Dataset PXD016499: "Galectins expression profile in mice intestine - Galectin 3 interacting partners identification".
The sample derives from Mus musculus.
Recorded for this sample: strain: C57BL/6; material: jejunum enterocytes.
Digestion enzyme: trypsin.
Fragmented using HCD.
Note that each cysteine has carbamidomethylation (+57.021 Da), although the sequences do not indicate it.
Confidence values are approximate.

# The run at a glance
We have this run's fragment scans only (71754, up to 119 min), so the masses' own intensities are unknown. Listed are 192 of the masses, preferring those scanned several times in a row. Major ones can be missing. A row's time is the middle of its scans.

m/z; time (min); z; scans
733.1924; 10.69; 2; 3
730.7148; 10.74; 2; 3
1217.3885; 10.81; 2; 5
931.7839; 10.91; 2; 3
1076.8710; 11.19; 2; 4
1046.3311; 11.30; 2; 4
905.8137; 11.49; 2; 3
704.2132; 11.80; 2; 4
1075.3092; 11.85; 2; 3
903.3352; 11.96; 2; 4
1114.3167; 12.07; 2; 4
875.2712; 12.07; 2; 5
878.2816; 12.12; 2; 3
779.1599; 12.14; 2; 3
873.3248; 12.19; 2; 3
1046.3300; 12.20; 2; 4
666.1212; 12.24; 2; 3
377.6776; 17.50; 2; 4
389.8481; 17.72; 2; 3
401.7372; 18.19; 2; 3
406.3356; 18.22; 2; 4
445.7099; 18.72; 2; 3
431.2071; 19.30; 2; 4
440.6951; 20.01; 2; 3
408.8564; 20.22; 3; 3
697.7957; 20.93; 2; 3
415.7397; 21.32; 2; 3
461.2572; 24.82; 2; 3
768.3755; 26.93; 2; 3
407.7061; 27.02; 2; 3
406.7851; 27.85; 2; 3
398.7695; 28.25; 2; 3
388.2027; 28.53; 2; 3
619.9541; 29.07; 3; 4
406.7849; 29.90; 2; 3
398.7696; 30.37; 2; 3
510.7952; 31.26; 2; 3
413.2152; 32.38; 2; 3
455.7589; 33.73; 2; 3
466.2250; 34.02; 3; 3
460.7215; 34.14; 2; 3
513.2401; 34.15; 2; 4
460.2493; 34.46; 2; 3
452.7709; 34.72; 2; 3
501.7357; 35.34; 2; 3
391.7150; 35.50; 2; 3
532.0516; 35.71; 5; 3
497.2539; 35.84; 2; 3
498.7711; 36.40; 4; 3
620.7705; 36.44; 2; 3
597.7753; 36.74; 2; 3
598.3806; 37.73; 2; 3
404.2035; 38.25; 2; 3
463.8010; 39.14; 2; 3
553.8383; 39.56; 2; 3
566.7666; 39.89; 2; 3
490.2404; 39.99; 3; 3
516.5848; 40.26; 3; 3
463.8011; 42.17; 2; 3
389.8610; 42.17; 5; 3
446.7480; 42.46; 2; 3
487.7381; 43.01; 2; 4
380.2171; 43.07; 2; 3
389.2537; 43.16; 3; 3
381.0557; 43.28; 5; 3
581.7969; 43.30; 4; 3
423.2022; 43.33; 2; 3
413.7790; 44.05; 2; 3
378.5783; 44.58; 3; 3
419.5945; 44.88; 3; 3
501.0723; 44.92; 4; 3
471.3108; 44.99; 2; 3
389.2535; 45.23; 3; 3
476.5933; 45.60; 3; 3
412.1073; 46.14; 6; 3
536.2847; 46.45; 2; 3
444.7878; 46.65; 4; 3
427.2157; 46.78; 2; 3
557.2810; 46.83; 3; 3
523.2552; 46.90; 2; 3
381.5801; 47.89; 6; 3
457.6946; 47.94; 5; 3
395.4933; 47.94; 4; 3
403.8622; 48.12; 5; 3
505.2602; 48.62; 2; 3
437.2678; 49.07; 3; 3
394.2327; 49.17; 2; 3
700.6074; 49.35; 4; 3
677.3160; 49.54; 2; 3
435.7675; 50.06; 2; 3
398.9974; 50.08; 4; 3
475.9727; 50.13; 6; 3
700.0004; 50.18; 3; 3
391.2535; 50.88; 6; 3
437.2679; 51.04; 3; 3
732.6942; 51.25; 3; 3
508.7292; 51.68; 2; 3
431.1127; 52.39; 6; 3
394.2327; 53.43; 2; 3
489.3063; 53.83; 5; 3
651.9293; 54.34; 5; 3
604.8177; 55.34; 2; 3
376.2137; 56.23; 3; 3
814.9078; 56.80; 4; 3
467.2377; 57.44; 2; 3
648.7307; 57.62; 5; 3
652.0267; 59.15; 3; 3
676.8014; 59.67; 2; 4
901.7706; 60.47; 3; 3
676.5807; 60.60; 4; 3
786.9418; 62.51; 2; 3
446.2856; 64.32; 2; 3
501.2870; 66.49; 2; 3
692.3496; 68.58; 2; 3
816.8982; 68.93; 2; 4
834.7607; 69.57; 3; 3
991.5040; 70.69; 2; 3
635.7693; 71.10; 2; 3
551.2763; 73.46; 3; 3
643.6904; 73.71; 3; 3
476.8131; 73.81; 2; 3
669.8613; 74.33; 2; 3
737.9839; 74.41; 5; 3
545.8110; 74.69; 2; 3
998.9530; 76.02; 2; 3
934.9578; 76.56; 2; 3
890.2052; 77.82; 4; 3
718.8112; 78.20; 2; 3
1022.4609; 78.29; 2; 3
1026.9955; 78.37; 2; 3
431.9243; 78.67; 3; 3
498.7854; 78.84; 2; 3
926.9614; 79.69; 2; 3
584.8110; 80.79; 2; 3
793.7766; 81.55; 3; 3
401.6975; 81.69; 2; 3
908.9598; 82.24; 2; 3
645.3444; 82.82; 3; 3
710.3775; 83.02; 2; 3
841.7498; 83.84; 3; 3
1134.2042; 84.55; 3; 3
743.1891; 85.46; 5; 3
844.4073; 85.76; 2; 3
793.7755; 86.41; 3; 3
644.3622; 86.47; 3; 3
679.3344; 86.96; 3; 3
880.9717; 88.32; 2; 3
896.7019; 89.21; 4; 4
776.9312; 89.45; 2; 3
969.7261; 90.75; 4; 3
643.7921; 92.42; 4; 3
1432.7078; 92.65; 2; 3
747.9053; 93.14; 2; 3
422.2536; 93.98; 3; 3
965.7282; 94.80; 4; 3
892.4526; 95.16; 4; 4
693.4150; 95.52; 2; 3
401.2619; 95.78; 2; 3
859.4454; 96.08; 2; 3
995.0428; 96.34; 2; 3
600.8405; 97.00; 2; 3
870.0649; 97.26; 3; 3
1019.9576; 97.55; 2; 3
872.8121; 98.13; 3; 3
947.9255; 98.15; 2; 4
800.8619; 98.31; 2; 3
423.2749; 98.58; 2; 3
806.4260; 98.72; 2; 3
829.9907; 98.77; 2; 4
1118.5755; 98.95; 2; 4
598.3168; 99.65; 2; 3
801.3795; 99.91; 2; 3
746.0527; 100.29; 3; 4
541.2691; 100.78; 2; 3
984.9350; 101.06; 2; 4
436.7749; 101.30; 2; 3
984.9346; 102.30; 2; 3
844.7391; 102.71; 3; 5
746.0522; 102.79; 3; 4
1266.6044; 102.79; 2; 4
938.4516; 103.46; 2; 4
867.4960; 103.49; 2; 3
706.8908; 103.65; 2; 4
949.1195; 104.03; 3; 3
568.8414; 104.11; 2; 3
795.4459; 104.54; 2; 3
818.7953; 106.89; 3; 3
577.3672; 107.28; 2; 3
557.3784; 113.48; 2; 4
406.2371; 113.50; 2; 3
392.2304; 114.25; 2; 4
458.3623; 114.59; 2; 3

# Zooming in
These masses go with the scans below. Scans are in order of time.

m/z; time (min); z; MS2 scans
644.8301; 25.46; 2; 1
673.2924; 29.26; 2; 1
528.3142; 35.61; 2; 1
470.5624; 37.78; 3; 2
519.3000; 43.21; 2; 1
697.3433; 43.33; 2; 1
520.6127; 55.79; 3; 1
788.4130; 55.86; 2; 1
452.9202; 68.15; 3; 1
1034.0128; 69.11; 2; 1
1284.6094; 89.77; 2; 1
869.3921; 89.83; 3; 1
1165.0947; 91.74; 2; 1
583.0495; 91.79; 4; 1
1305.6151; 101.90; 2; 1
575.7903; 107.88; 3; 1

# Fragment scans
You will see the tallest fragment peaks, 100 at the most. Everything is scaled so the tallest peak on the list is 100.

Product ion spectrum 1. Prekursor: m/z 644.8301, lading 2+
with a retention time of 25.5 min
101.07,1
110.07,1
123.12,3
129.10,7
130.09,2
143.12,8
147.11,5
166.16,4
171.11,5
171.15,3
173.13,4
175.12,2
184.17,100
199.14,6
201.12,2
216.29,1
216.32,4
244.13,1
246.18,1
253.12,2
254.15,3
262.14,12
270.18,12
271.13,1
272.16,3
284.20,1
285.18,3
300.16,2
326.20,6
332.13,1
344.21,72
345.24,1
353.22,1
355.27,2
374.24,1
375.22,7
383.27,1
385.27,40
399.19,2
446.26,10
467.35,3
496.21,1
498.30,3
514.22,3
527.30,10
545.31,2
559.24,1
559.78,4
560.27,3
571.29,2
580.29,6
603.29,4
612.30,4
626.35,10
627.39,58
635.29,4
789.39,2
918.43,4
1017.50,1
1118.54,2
ID: AVTVEFKHDDK
ID confidence: 0.90
Fragment matches:
| m/z | ion |
|---|---|
| 110.07 | immonium H |
| 129.10 | y1-H2O |
| 130.09 | y1-NH3 |
| 143.12 | a2 |
| 147.11 | y1 |
| 171.11 | b2 |
| 244.13 | y2-H2O |
| 254.15 | b3-H2O |
| 262.14 | y2 |
| 272.16 | b3 |
| 353.22 | b4-H2O |
| 496.21 | y4-H2O |
| 514.22 | y4 |
| 559.78 | y9++ |
| 789.39 | y6 |
| 918.43 | y7 |
| 1017.50 | y8 |
| 1118.54 | y9 |

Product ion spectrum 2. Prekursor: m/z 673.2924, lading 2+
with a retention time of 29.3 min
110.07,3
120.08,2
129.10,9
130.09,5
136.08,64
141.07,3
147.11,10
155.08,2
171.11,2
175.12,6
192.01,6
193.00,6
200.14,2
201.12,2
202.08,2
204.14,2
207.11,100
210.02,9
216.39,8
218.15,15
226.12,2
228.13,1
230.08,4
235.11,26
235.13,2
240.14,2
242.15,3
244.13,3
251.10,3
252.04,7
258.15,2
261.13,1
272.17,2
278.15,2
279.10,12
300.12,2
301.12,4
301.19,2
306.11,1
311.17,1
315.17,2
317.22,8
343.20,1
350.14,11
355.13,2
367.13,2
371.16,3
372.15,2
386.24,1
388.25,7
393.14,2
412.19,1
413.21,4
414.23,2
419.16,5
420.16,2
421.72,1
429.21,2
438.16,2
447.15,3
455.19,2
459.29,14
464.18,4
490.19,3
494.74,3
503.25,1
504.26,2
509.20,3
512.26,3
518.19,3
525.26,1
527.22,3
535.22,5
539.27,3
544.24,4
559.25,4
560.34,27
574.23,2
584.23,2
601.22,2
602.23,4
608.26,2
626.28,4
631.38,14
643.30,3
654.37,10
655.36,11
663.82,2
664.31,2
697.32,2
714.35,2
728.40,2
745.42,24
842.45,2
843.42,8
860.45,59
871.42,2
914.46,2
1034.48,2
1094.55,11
ID: unassigned

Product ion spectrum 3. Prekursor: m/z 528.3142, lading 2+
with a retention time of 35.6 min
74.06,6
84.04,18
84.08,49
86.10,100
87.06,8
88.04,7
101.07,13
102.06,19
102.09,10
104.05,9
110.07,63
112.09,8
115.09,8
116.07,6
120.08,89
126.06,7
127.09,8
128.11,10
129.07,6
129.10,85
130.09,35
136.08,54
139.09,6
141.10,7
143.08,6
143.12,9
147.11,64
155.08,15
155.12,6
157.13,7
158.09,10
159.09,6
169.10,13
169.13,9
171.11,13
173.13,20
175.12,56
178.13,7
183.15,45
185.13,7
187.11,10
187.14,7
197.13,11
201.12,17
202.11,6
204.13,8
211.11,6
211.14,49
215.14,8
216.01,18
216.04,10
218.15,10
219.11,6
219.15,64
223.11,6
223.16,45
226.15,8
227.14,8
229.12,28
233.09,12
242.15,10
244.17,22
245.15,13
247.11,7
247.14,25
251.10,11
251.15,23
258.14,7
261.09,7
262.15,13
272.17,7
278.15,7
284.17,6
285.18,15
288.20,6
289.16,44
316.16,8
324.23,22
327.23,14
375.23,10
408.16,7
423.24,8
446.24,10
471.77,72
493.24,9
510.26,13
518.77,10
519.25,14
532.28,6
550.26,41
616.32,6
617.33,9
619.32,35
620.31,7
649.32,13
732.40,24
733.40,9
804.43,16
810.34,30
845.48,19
ID: LPLLSKDNR
ID confidence: 0.99
Fragment matches:
| m/z | ion |
|---|---|
| 84.08 | immonium K-NH3 |
| 86.10 | immonium L/I |
| 87.06 | immonium N |
| 88.04 | immonium D |
| 112.09 | immonium R-NH3 |
| 158.09 | y1-NH3 |
| 175.12 | y1 |
| 183.15 | a2 |
| 211.14 | b2 |
| 289.16 | y2 |
| 324.23 | b3 |
| 375.23 | b7-H2O++ |
| 423.24 | y7++ |
| 471.77 | y8++ |
| 532.28 | y4 |
| 619.32 | y5 |
| 732.40 | y6 |
| 845.48 | y7 |

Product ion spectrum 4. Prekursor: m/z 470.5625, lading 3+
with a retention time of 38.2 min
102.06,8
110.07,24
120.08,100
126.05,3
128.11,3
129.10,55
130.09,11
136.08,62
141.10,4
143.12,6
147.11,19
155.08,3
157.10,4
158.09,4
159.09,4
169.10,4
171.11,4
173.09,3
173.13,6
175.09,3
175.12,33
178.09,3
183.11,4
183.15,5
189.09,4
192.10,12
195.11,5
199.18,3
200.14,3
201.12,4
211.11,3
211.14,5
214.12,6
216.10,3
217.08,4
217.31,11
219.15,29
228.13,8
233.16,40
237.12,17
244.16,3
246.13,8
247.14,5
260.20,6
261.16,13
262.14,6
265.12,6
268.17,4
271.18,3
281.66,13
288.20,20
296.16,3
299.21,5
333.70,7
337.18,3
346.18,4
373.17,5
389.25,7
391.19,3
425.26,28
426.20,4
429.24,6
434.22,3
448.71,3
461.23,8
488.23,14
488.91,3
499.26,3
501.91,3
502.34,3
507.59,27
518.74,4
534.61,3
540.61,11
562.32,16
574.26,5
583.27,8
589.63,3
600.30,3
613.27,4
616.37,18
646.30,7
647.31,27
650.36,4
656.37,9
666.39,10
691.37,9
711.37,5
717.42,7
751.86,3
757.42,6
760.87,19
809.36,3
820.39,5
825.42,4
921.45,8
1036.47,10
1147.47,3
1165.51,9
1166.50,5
ID: QRVDM[+15.9949]YLPEDK
ID confidence: 0.85
Alternatives: something unlisted (0.15)
Fragment matches:
| m/z | ion |
|---|---|
| 102.06 | immonium E |
| 129.10 | y1-H2O |
| 130.09 | y1-NH3 |
| 136.08 | immonium Y |
| 147.11 | y1 |
| 262.14 | y2 |
| 373.17 | y3-H2O |
| 391.19 | y3 |
| 488.23 | y4 |
| 499.26 | b4 |
| 646.30 | b5 |
| 809.36 | b6 |
Looks chimeric with: IFVGGIKEDTEEHHLR (4+, m/z 470.75): y1 175.12, b2 261.16, y2 288.20, y3 425.26, y4 562.32, y5 691.37, y7 921.45

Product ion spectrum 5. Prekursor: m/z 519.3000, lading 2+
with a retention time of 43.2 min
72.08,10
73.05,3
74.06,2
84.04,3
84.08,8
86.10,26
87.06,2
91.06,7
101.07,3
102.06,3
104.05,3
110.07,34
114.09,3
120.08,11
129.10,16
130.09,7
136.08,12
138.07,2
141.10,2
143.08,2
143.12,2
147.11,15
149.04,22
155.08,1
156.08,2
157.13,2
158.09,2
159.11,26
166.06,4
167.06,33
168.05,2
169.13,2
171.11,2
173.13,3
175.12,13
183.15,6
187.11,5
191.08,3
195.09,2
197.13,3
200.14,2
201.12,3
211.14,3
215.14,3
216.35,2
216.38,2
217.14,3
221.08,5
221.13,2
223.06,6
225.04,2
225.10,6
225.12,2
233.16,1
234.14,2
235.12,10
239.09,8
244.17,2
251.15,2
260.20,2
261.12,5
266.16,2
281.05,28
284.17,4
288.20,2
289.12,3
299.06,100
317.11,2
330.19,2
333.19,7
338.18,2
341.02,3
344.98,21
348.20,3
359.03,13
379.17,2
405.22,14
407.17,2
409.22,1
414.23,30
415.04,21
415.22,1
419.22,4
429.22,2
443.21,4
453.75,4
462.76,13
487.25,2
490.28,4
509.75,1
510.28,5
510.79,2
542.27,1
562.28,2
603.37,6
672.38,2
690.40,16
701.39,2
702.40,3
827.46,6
ID: LPHSLAMIR
ID confidence: 0.99
Fragment matches:
| m/z | ion |
|---|---|
| 86.10 | immonium L/I |
| 104.05 | immonium M |
| 110.07 | immonium H |
| 158.09 | y1-NH3 |
| 175.12 | y1 |
| 183.15 | a2 |
| 211.14 | b2 |
| 288.20 | y2 |
| 330.19 | b3-H2O |
| 338.18 | int. HSL |
| 348.20 | b3 |
| 405.22 | y7-H2O++ |
| 409.22 | int. HSLA |
| 414.23 | y7++ |
| 453.75 | y8-H2O++ |
| 462.76 | y8++ |
| 490.28 | y4 |
| 510.79 | prec-NH3++ |
| 603.37 | y5 |
| 672.38 | y6-H2O |
| 690.40 | y6 |
| 827.46 | y7 |

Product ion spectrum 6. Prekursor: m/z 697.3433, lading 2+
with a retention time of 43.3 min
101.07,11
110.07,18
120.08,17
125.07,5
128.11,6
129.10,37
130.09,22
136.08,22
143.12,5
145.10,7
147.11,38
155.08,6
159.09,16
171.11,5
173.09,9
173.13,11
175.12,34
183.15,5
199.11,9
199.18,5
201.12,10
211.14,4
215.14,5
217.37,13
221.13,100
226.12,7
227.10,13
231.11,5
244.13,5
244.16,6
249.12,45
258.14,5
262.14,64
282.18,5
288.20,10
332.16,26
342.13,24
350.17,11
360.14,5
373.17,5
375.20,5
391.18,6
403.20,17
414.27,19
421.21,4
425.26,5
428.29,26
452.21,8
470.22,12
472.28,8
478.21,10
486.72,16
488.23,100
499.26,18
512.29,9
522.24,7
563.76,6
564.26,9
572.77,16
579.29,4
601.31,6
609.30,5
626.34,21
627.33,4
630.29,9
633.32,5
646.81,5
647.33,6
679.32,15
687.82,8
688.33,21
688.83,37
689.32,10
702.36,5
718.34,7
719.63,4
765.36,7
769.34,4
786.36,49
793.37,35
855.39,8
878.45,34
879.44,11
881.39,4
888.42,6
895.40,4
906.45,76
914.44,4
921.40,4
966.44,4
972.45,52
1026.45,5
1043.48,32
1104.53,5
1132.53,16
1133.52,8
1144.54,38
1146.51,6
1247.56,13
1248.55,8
Compared with scan 4, this peptide measures about 15.99 Da lighter. The peaks in common include that scan's b4, y1, y2 and y4. Moved by the same mass: that scan's b5 to 630.29, b6 to 793.37.
ID: QRVDMYLPEDK
ID confidence: 0.99
Fragment matches:
| m/z | ion |
|---|---|
| 101.07 | a1 |
| 129.10 | y1-H2O |
| 130.09 | y1-NH3 |
| 136.08 | immonium Y |
| 147.11 | y1 |
| 244.13 | y2-H2O |
| 262.14 | y2 |
| 342.13 | int. PED |
| 373.17 | y3-H2O |
| 391.18 | y3 |
| 470.22 | y4-H2O |
| 488.23 | y4 |
| 499.26 | b4 |
| 601.31 | y5 |
| 630.29 | b5 |
| 633.32 | y10++ |
| 688.33 | prec-H2O++ |
| 688.83 | prec-NH3++ |
| 793.37 | b6 |
| 878.45 | a7 |
| 906.45 | b7 |
| 1132.53 | b9 |
| 1247.56 | b10 |
Looks chimeric with: TFTAWCNSHLR (2+, m/z 696.83): y1 175.12, b2 249.12, y2 288.20, b3 350.17, b4 421.21, y3 425.26, y5 626.34, y6 786.36, y7 972.45, y8 1043.48, y9 1144.54

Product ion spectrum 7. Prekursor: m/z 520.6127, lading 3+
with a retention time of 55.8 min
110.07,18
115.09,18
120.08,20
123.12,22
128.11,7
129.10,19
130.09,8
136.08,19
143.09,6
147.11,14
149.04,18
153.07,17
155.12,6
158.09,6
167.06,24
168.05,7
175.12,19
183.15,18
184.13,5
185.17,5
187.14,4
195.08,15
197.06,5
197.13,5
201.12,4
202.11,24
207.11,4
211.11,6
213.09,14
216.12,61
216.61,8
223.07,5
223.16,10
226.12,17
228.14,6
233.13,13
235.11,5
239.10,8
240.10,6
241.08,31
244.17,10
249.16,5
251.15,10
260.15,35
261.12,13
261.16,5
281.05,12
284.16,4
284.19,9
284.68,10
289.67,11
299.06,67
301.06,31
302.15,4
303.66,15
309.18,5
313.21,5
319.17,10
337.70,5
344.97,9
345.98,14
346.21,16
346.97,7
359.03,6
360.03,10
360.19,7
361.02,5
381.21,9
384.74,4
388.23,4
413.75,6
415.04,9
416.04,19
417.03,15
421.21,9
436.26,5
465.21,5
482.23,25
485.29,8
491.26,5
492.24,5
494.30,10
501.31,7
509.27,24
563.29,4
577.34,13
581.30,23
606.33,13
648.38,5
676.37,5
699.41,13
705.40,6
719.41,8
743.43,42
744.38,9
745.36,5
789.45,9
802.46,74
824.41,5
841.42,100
ID: [+26.0157]-EKPQPIPYVYGSR
ID confidence: 0.85
Alternatives: something unlisted (0.15)
Fragment matches:
| m/z | ion |
|---|---|
| 136.08 | immonium Y |
| 158.09 | y1-NH3 |
| 175.12 | y1 |
| 284.16 | b2 |
| 302.15 | y3-NH3 |
| 303.66 | b5++ |
| 319.17 | y3 |
| 360.19 | int. PYV |
| 381.21 | b3 |
| 421.21 | y7++ |
| 436.26 | int. PQPI |
| 465.21 | y4-NH3 |
| 482.23 | y4 |
| 491.26 | b4-H2O |
| 492.24 | b4-NH3 |
| 509.27 | b4 |
| 563.29 | y5-H2O |
| 581.30 | y5 |
| 606.33 | b5 |
| 719.41 | b6 |
| 744.38 | y6 |
| 824.41 | y7-NH3 |
| 841.42 | y7 |

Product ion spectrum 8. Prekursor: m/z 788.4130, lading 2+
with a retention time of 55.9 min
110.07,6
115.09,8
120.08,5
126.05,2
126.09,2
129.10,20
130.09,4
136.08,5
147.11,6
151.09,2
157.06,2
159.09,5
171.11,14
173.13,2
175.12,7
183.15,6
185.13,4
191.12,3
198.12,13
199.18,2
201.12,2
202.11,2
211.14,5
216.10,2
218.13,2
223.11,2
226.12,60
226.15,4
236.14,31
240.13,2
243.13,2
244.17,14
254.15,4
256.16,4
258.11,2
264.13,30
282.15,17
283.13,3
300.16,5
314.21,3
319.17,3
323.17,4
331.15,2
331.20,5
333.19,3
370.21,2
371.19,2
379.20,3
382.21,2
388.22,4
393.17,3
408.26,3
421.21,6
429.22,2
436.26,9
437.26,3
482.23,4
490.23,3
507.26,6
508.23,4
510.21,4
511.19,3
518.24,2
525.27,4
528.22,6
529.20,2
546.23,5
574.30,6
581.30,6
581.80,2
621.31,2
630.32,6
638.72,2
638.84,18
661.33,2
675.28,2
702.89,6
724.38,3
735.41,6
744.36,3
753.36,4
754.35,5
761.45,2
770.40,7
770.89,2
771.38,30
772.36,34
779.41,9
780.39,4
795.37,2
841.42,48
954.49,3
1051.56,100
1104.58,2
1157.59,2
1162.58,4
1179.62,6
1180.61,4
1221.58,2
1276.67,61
Compared with scan 7, the neutral mass is about 16.00 Da heavier. Recurring here: that scan's y1, y3, y4, y5, y7 and y7++. Moved by the same mass: scan 7's b2 to 300.16, b4 to 525.27, b6 to 735.41.
ID: [+42.0106]-EKPQPIPYVYGSR
ID confidence: 0.85
Alternatives: something unlisted (0.15)
Fragment matches:
| m/z | ion |
|---|---|
| 136.08 | immonium Y |
| 175.12 | y1 |
| 183.15 | int. PI-CO |
| 198.12 | int. PQ-CO |
| 211.14 | int. PI |
| 226.12 | int. PQ |
| 226.15 | int. KP |
| 282.15 | b2-H2O |
| 283.13 | b2-NH3 |
| 300.16 | b2 |
| 319.17 | y3 |
| 323.17 | int. PQP |
| 379.20 | b3-H2O |
| 421.21 | y7++ |
| 436.26 | int. PQPI |
| 482.23 | y4 |
| 507.26 | b4-H2O |
| 508.23 | b4-NH3 |
| 525.27 | b4 |
| 581.30 | y5 |
| 581.80 | y10-NH3++ |
| 630.32 | y11-NH3++ |
| 638.84 | y11++ |
| 702.89 | y12++ |
| 735.41 | b6 |
| 744.36 | y6 |
| 779.41 | prec-H2O++ |
| 841.42 | y7 |
| 1051.56 | y9 |
| 1162.58 | y10-NH3 |
| 1179.62 | y10 |
| 1276.67 | y11 |

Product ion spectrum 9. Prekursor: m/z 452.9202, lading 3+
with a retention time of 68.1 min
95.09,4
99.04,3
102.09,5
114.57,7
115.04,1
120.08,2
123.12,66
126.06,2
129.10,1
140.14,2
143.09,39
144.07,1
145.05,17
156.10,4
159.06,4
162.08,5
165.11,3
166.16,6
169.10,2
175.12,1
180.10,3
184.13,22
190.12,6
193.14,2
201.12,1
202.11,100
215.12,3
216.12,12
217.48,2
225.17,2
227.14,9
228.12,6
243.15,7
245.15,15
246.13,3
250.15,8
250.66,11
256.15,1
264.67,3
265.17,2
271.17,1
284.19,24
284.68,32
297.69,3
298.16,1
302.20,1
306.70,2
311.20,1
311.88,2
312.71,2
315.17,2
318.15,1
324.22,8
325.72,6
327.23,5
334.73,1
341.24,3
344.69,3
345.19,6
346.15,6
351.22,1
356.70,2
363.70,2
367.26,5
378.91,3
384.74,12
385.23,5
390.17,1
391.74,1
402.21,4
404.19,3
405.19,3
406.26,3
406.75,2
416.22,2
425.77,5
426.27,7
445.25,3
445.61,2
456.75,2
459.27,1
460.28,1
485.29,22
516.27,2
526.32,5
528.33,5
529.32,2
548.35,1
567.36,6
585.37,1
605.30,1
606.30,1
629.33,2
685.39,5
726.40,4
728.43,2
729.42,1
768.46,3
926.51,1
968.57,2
ID: IM[+15.9949]GISLPLFHGR
ID confidence: 0.90
Fragment matches:
| m/z | ion |
|---|---|
| 120.08 | immonium F |
| 175.12 | y1 |
| 215.12 | y2-NH3 |
| 318.15 | b3 |
| 363.70 | y6++ |
| 516.27 | y4 |
| 726.40 | y6 |
| 926.51 | y8 |

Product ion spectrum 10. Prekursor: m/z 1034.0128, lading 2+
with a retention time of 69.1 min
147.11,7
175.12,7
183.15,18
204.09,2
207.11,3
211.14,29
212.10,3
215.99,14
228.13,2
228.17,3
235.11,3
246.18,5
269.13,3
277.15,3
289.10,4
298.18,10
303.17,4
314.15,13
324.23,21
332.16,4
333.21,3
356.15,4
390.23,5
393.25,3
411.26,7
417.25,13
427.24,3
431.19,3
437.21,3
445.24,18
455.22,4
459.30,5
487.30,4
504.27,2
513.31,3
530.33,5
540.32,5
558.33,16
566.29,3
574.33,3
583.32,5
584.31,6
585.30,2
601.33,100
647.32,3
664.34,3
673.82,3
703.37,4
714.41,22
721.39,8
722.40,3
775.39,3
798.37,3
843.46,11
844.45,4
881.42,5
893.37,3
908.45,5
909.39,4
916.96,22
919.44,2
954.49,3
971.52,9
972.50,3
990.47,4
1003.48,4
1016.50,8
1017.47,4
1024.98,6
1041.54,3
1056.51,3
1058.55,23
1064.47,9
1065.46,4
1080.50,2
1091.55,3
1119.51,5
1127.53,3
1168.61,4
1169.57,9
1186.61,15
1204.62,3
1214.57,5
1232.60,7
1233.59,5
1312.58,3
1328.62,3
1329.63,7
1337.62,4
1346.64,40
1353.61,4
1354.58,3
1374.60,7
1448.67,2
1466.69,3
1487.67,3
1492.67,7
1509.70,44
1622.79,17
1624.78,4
ID: FSPLLYCQSQELPNGSVK
ID confidence: 0.99
Fragment matches:
| m/z | ion |
|---|---|
| 147.11 | y1 |
| 183.15 | int. PL-CO |
| 207.11 | a2 |
| 211.14 | int. PL |
| 212.10 | int. PN |
| 228.17 | y2-H2O |
| 235.11 | b2 |
| 246.18 | y2 |
| 269.13 | int. PNG |
| 277.15 | int. LY |
| 289.10 | int. CQ |
| 298.18 | int. SPL |
| 314.15 | b3-H2O |
| 324.23 | int. PLL |
| 332.16 | b3 |
| 333.21 | y3 |
| 356.15 | int. PNGS |
| 390.23 | y4 |
| 411.26 | int. SPLL |
| 417.25 | a4 |
| 427.24 | b4-H2O |
| 445.24 | b4 |
| 455.22 | int. PNGSV |
| 504.27 | y5 |
| 530.33 | a5 |
| 540.32 | b5-H2O |
| 558.33 | b5 |
| 583.32 | y6-H2O |
| 584.31 | y6-NH3 |
| 585.30 | y11-NH3++ |
| 601.33 | y6 |
| 647.32 | int. PLLYC |
| 673.82 | y12++ |
| 714.41 | y7 |
| 721.39 | b6 |
| 843.46 | y8 |
| 881.42 | b7 |
| 908.45 | y16-NH3++ |
| 916.96 | y16++ |
| 954.49 | y9-NH3 |
| 971.52 | y9 |
| 1058.55 | y10 |
| 1169.57 | y11-NH3 |
| 1186.61 | y11 |
| 1328.62 | y12-H2O |
| 1346.64 | y12 |
| 1353.61 | b11 |
| 1466.69 | b12 |
| 1492.67 | y13-NH3 |
| 1509.70 | y13 |
| 1622.79 | y14 |

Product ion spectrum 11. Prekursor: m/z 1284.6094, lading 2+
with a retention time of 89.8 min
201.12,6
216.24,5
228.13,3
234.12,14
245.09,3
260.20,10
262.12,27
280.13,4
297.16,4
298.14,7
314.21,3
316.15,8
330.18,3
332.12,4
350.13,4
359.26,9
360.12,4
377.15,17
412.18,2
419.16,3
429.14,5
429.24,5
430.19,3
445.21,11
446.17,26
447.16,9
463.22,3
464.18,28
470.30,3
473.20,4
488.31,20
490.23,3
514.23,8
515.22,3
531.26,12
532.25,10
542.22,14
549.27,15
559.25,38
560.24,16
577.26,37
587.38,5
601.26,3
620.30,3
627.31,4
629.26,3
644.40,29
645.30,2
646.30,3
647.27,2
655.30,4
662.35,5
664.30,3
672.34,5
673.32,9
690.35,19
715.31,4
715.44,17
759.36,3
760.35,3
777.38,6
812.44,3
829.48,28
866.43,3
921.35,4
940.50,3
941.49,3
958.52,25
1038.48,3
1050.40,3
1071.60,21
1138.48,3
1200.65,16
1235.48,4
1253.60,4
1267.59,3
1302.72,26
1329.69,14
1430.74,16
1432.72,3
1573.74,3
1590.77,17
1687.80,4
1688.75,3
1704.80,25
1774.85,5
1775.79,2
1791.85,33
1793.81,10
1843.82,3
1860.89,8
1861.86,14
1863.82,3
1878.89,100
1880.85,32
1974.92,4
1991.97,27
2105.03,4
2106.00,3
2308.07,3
ID: NFDSLISSNCTEELENAGVEVLK
ID confidence: 0.99
Fragment matches:
| m/z | ion |
|---|---|
| 201.12 | int. SL |
| 228.13 | int. AGV |
| 234.12 | a2 |
| 245.09 | b2-NH3 |
| 260.20 | y2 |
| 262.12 | b2 |
| 298.14 | int. DSL-H2O |
| 314.21 | int. SLI |
| 316.15 | int. DSL |
| 332.12 | int. FDS-H2O |
| 350.13 | int. FDS |
| 359.26 | y3 |
| 360.12 | b3-NH3 |
| 377.15 | b3 |
| 429.24 | int. DSLI |
| 446.17 | b4-H2O |
| 463.22 | int. FDSL |
| 464.18 | b4 |
| 470.30 | y4-H2O |
| 488.31 | y4 |
| 549.27 | a5 |
| 559.25 | b5-H2O |
| 577.26 | b5 |
| 587.38 | y5 |
| 644.40 | y6 |
| 662.35 | a6 |
| 672.34 | b6-H2O |
| 673.32 | b6-NH3 |
| 690.35 | b6 |
| 715.44 | y7 |
| 759.36 | b7-H2O |
| 760.35 | b7-NH3 |
| 777.38 | b7 |
| 829.48 | y8 |
| 941.49 | y9-NH3 |
| 958.52 | y9 |
| 1071.60 | y10 |
| 1138.48 | b10 |
| 1200.65 | y11 |
| 1329.69 | y12 |
| 1430.74 | y13 |
| 1573.74 | y14-NH3 |
| 1590.77 | y14 |
| 1687.80 | y15-NH3 |
| 1704.80 | y15 |
| 1791.85 | y16 |
| 1861.86 | y17-NH3 |
| 1878.89 | y17 |
| 1974.92 | y18-NH3 |
| 1991.97 | y18 |
| 2105.03 | y19 |

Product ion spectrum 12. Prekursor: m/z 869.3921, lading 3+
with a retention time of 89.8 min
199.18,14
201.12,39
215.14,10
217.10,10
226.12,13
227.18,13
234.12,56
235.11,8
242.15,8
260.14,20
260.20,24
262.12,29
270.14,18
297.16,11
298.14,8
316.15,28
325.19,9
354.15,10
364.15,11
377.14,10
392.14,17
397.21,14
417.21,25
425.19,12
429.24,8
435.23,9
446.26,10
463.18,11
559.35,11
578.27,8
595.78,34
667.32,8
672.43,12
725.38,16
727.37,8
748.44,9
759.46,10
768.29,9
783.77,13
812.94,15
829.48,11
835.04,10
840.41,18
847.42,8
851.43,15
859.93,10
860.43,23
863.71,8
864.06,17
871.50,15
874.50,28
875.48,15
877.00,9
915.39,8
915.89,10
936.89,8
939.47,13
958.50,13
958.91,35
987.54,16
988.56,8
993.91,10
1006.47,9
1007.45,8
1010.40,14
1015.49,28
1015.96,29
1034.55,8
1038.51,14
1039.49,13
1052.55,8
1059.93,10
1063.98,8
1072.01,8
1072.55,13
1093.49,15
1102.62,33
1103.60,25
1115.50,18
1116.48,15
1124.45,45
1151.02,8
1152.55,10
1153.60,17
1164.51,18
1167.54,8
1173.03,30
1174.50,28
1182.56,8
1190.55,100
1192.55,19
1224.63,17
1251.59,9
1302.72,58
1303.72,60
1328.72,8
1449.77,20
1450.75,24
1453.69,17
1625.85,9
ID: NFDSLISSNCTEELENAGVEVLK, carrying a calcium ion in place of two protons (+37.947 Da) at an undetermined site
ID confidence: 0.30
Alternatives: something unlisted (0.70)
Fragment matches:
| m/z | ion |
|---|---|
| 234.12 | a2 |
| 260.20 | y2 |
| 262.12 | b2 |
| 377.14 | b3 |
| 829.48 | y8 |
| 863.71 | prec-NH3+++ |
| 915.39 | y16++ |
| 915.89 | y16++ 13C |
| 958.91 | y17++ |
| 1006.47 | y18-H2O++ |
| 1072.01 | y19++ |
| 1115.50 | y20++ |
| 1164.51 | y21-NH3++ |
| 1173.03 | y21++ |

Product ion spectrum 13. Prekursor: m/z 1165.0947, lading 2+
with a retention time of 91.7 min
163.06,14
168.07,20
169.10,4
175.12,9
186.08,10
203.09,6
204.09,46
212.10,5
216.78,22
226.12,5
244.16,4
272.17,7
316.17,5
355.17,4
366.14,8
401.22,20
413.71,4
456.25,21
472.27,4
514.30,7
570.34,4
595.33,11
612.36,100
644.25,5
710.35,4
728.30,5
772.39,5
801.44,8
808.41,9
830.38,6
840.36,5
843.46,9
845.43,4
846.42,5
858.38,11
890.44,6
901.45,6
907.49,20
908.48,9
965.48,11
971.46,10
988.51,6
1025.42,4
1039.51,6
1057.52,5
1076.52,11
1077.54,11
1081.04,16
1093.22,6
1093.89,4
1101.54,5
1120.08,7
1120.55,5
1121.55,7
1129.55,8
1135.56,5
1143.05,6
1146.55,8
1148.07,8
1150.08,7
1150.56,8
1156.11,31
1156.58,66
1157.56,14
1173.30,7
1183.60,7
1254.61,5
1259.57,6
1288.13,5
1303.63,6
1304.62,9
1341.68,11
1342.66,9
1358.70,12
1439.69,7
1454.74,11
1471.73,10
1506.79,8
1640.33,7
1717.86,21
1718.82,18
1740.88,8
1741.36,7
ID: APWCETIISAFNVLDRPSPR
ID confidence: 0.99
Fragment matches:
| m/z | ion |
|---|---|
| 169.10 | b2 |
| 175.12 | y1 |
| 272.17 | y2 |
| 355.17 | b3 |
| 456.25 | y4 |
| 595.33 | y5-NH3 |
| 612.36 | y5 |
| 644.25 | b5 |
| 710.35 | y6-NH3 |
| 830.38 | a7 |
| 840.36 | b7-H2O |
| 843.46 | y15++ |
| 858.38 | b7 |
| 971.46 | b8 |
| 1081.04 | y18++ |
| 1101.54 | a10 |
| 1120.55 | y19-H2O++ |
| 1129.55 | b10 |
| 1156.58 | prec-NH3++ |
| 1183.60 | y10-NH3 |
| 1341.68 | y12-NH3 |
| 1358.70 | y12 |
| 1471.73 | b13-H2O |
| 1717.86 | b15 |

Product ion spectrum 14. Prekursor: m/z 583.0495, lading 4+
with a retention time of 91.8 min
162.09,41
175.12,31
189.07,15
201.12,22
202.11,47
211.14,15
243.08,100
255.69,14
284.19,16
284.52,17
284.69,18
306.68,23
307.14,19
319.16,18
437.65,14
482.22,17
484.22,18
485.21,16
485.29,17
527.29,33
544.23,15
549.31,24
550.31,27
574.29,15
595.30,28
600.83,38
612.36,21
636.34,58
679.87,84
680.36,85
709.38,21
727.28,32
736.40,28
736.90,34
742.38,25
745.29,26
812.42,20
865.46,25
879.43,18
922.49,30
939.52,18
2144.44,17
ID: APWCETIISAFNVLDRPSPR
ID confidence: 0.90
Fragment matches:
| m/z | ion |
|---|---|
| 175.12 | y1 |
| 306.68 | y5++ |
| 527.29 | y9++ |
| 600.83 | y10++ |
| 612.36 | y5 |
| 636.34 | y11++ |
| 679.87 | y12++ |
| 680.36 | y12++ 13C |
| 709.38 | y6-H2O |
| 727.28 | b6-H2O |
| 736.40 | y13++ |
| 736.90 | y13++ 13C |
| 745.29 | b6 |

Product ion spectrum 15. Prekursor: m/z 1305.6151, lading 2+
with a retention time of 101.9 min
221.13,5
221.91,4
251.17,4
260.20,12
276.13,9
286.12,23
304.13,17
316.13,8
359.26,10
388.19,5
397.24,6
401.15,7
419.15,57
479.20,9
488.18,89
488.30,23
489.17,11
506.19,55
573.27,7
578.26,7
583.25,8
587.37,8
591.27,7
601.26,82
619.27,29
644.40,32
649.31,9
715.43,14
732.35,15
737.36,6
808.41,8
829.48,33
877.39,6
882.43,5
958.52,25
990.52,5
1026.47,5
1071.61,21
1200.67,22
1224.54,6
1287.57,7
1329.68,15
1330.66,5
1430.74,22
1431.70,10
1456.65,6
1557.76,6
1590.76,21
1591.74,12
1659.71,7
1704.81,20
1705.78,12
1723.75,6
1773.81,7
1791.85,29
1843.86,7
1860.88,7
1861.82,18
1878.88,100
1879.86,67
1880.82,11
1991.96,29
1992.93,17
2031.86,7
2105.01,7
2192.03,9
Against scan 11, this peptide measures about 42.01 Da heavier. Shared peaks include scan 11's y12, y13, y14, y15, y16, y17, y18 and y19. Shifted by that mass: scan 11's b2 to 304.13, b3 to 419.15, b4 to 506.19, b5 to 619.27, b6 to 732.35.
ID: [+42.0106]-NFDSLISSNCTEELENAGVEVLK
ID confidence: 0.90
Fragment matches:
| m/z | ion |
|---|---|
| 260.20 | y2 |
| 276.13 | a2 |
| 286.12 | b2-H2O |
| 304.13 | b2 |
| 359.26 | y3 |
| 401.15 | b3-H2O |
| 419.15 | b3 |
| 488.18 | b4-H2O |
| 488.30 | y4 |
| 506.19 | b4 |
| 587.37 | y5 |
| 591.27 | a5 |
| 601.26 | b5-H2O |
| 619.27 | b5 |
| 644.40 | y6 |
| 715.43 | y7 |
| 732.35 | b6 |
| 829.48 | y8 |
| 958.52 | y9 |
| 1071.61 | y10 |
| 1329.68 | y12 |
| 1430.74 | y13 |
| 1590.76 | y14 |
| 1704.81 | y15 |
| 1773.81 | y16-H2O |
| 1791.85 | y16 |
| 1860.88 | y17-H2O |
| 1861.82 | y17-NH3 |
| 1878.88 | y17 |
| 1991.96 | y18 |
| 2105.01 | y19 |

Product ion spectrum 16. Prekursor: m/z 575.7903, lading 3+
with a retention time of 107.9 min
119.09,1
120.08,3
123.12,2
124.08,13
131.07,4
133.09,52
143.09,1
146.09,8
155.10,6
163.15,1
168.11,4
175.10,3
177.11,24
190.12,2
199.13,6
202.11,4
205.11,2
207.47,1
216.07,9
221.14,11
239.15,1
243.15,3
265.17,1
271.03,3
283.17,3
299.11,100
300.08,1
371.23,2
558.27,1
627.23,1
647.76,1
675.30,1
ID: no reliable match

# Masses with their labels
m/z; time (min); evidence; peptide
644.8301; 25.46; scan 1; AVTVEFKHDDK
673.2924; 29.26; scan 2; unassigned
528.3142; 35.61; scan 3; LPLLSKDNR
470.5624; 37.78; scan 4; QRVDM[+15.9949]YLPEDK
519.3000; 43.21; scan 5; LPHSLAMIR
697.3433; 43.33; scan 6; QRVDMYLPEDK
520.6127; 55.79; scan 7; [+26.0157]-EKPQPIPYVYGSR
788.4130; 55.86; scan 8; [+42.0106]-EKPQPIPYVYGSR
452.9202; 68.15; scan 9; IM[+15.9949]GISLPLFHGR
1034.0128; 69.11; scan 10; FSPLLYCQSQELPNGSVK
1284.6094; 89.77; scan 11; NFDSLISSNCTEELENAGVEVLK
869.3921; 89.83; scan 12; NFDSLISSNCTEELENAGVEVLK, carrying a calcium ion in place of two protons (+37.947 Da) at an undetermined site (only a guess)
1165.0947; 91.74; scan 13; APWCETIISAFNVLDRPSPR
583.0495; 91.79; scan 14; APWCETIISAFNVLDRPSPR
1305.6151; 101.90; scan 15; [+42.0106]-NFDSLISSNCTEELENAGVEVLK
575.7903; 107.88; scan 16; unassigned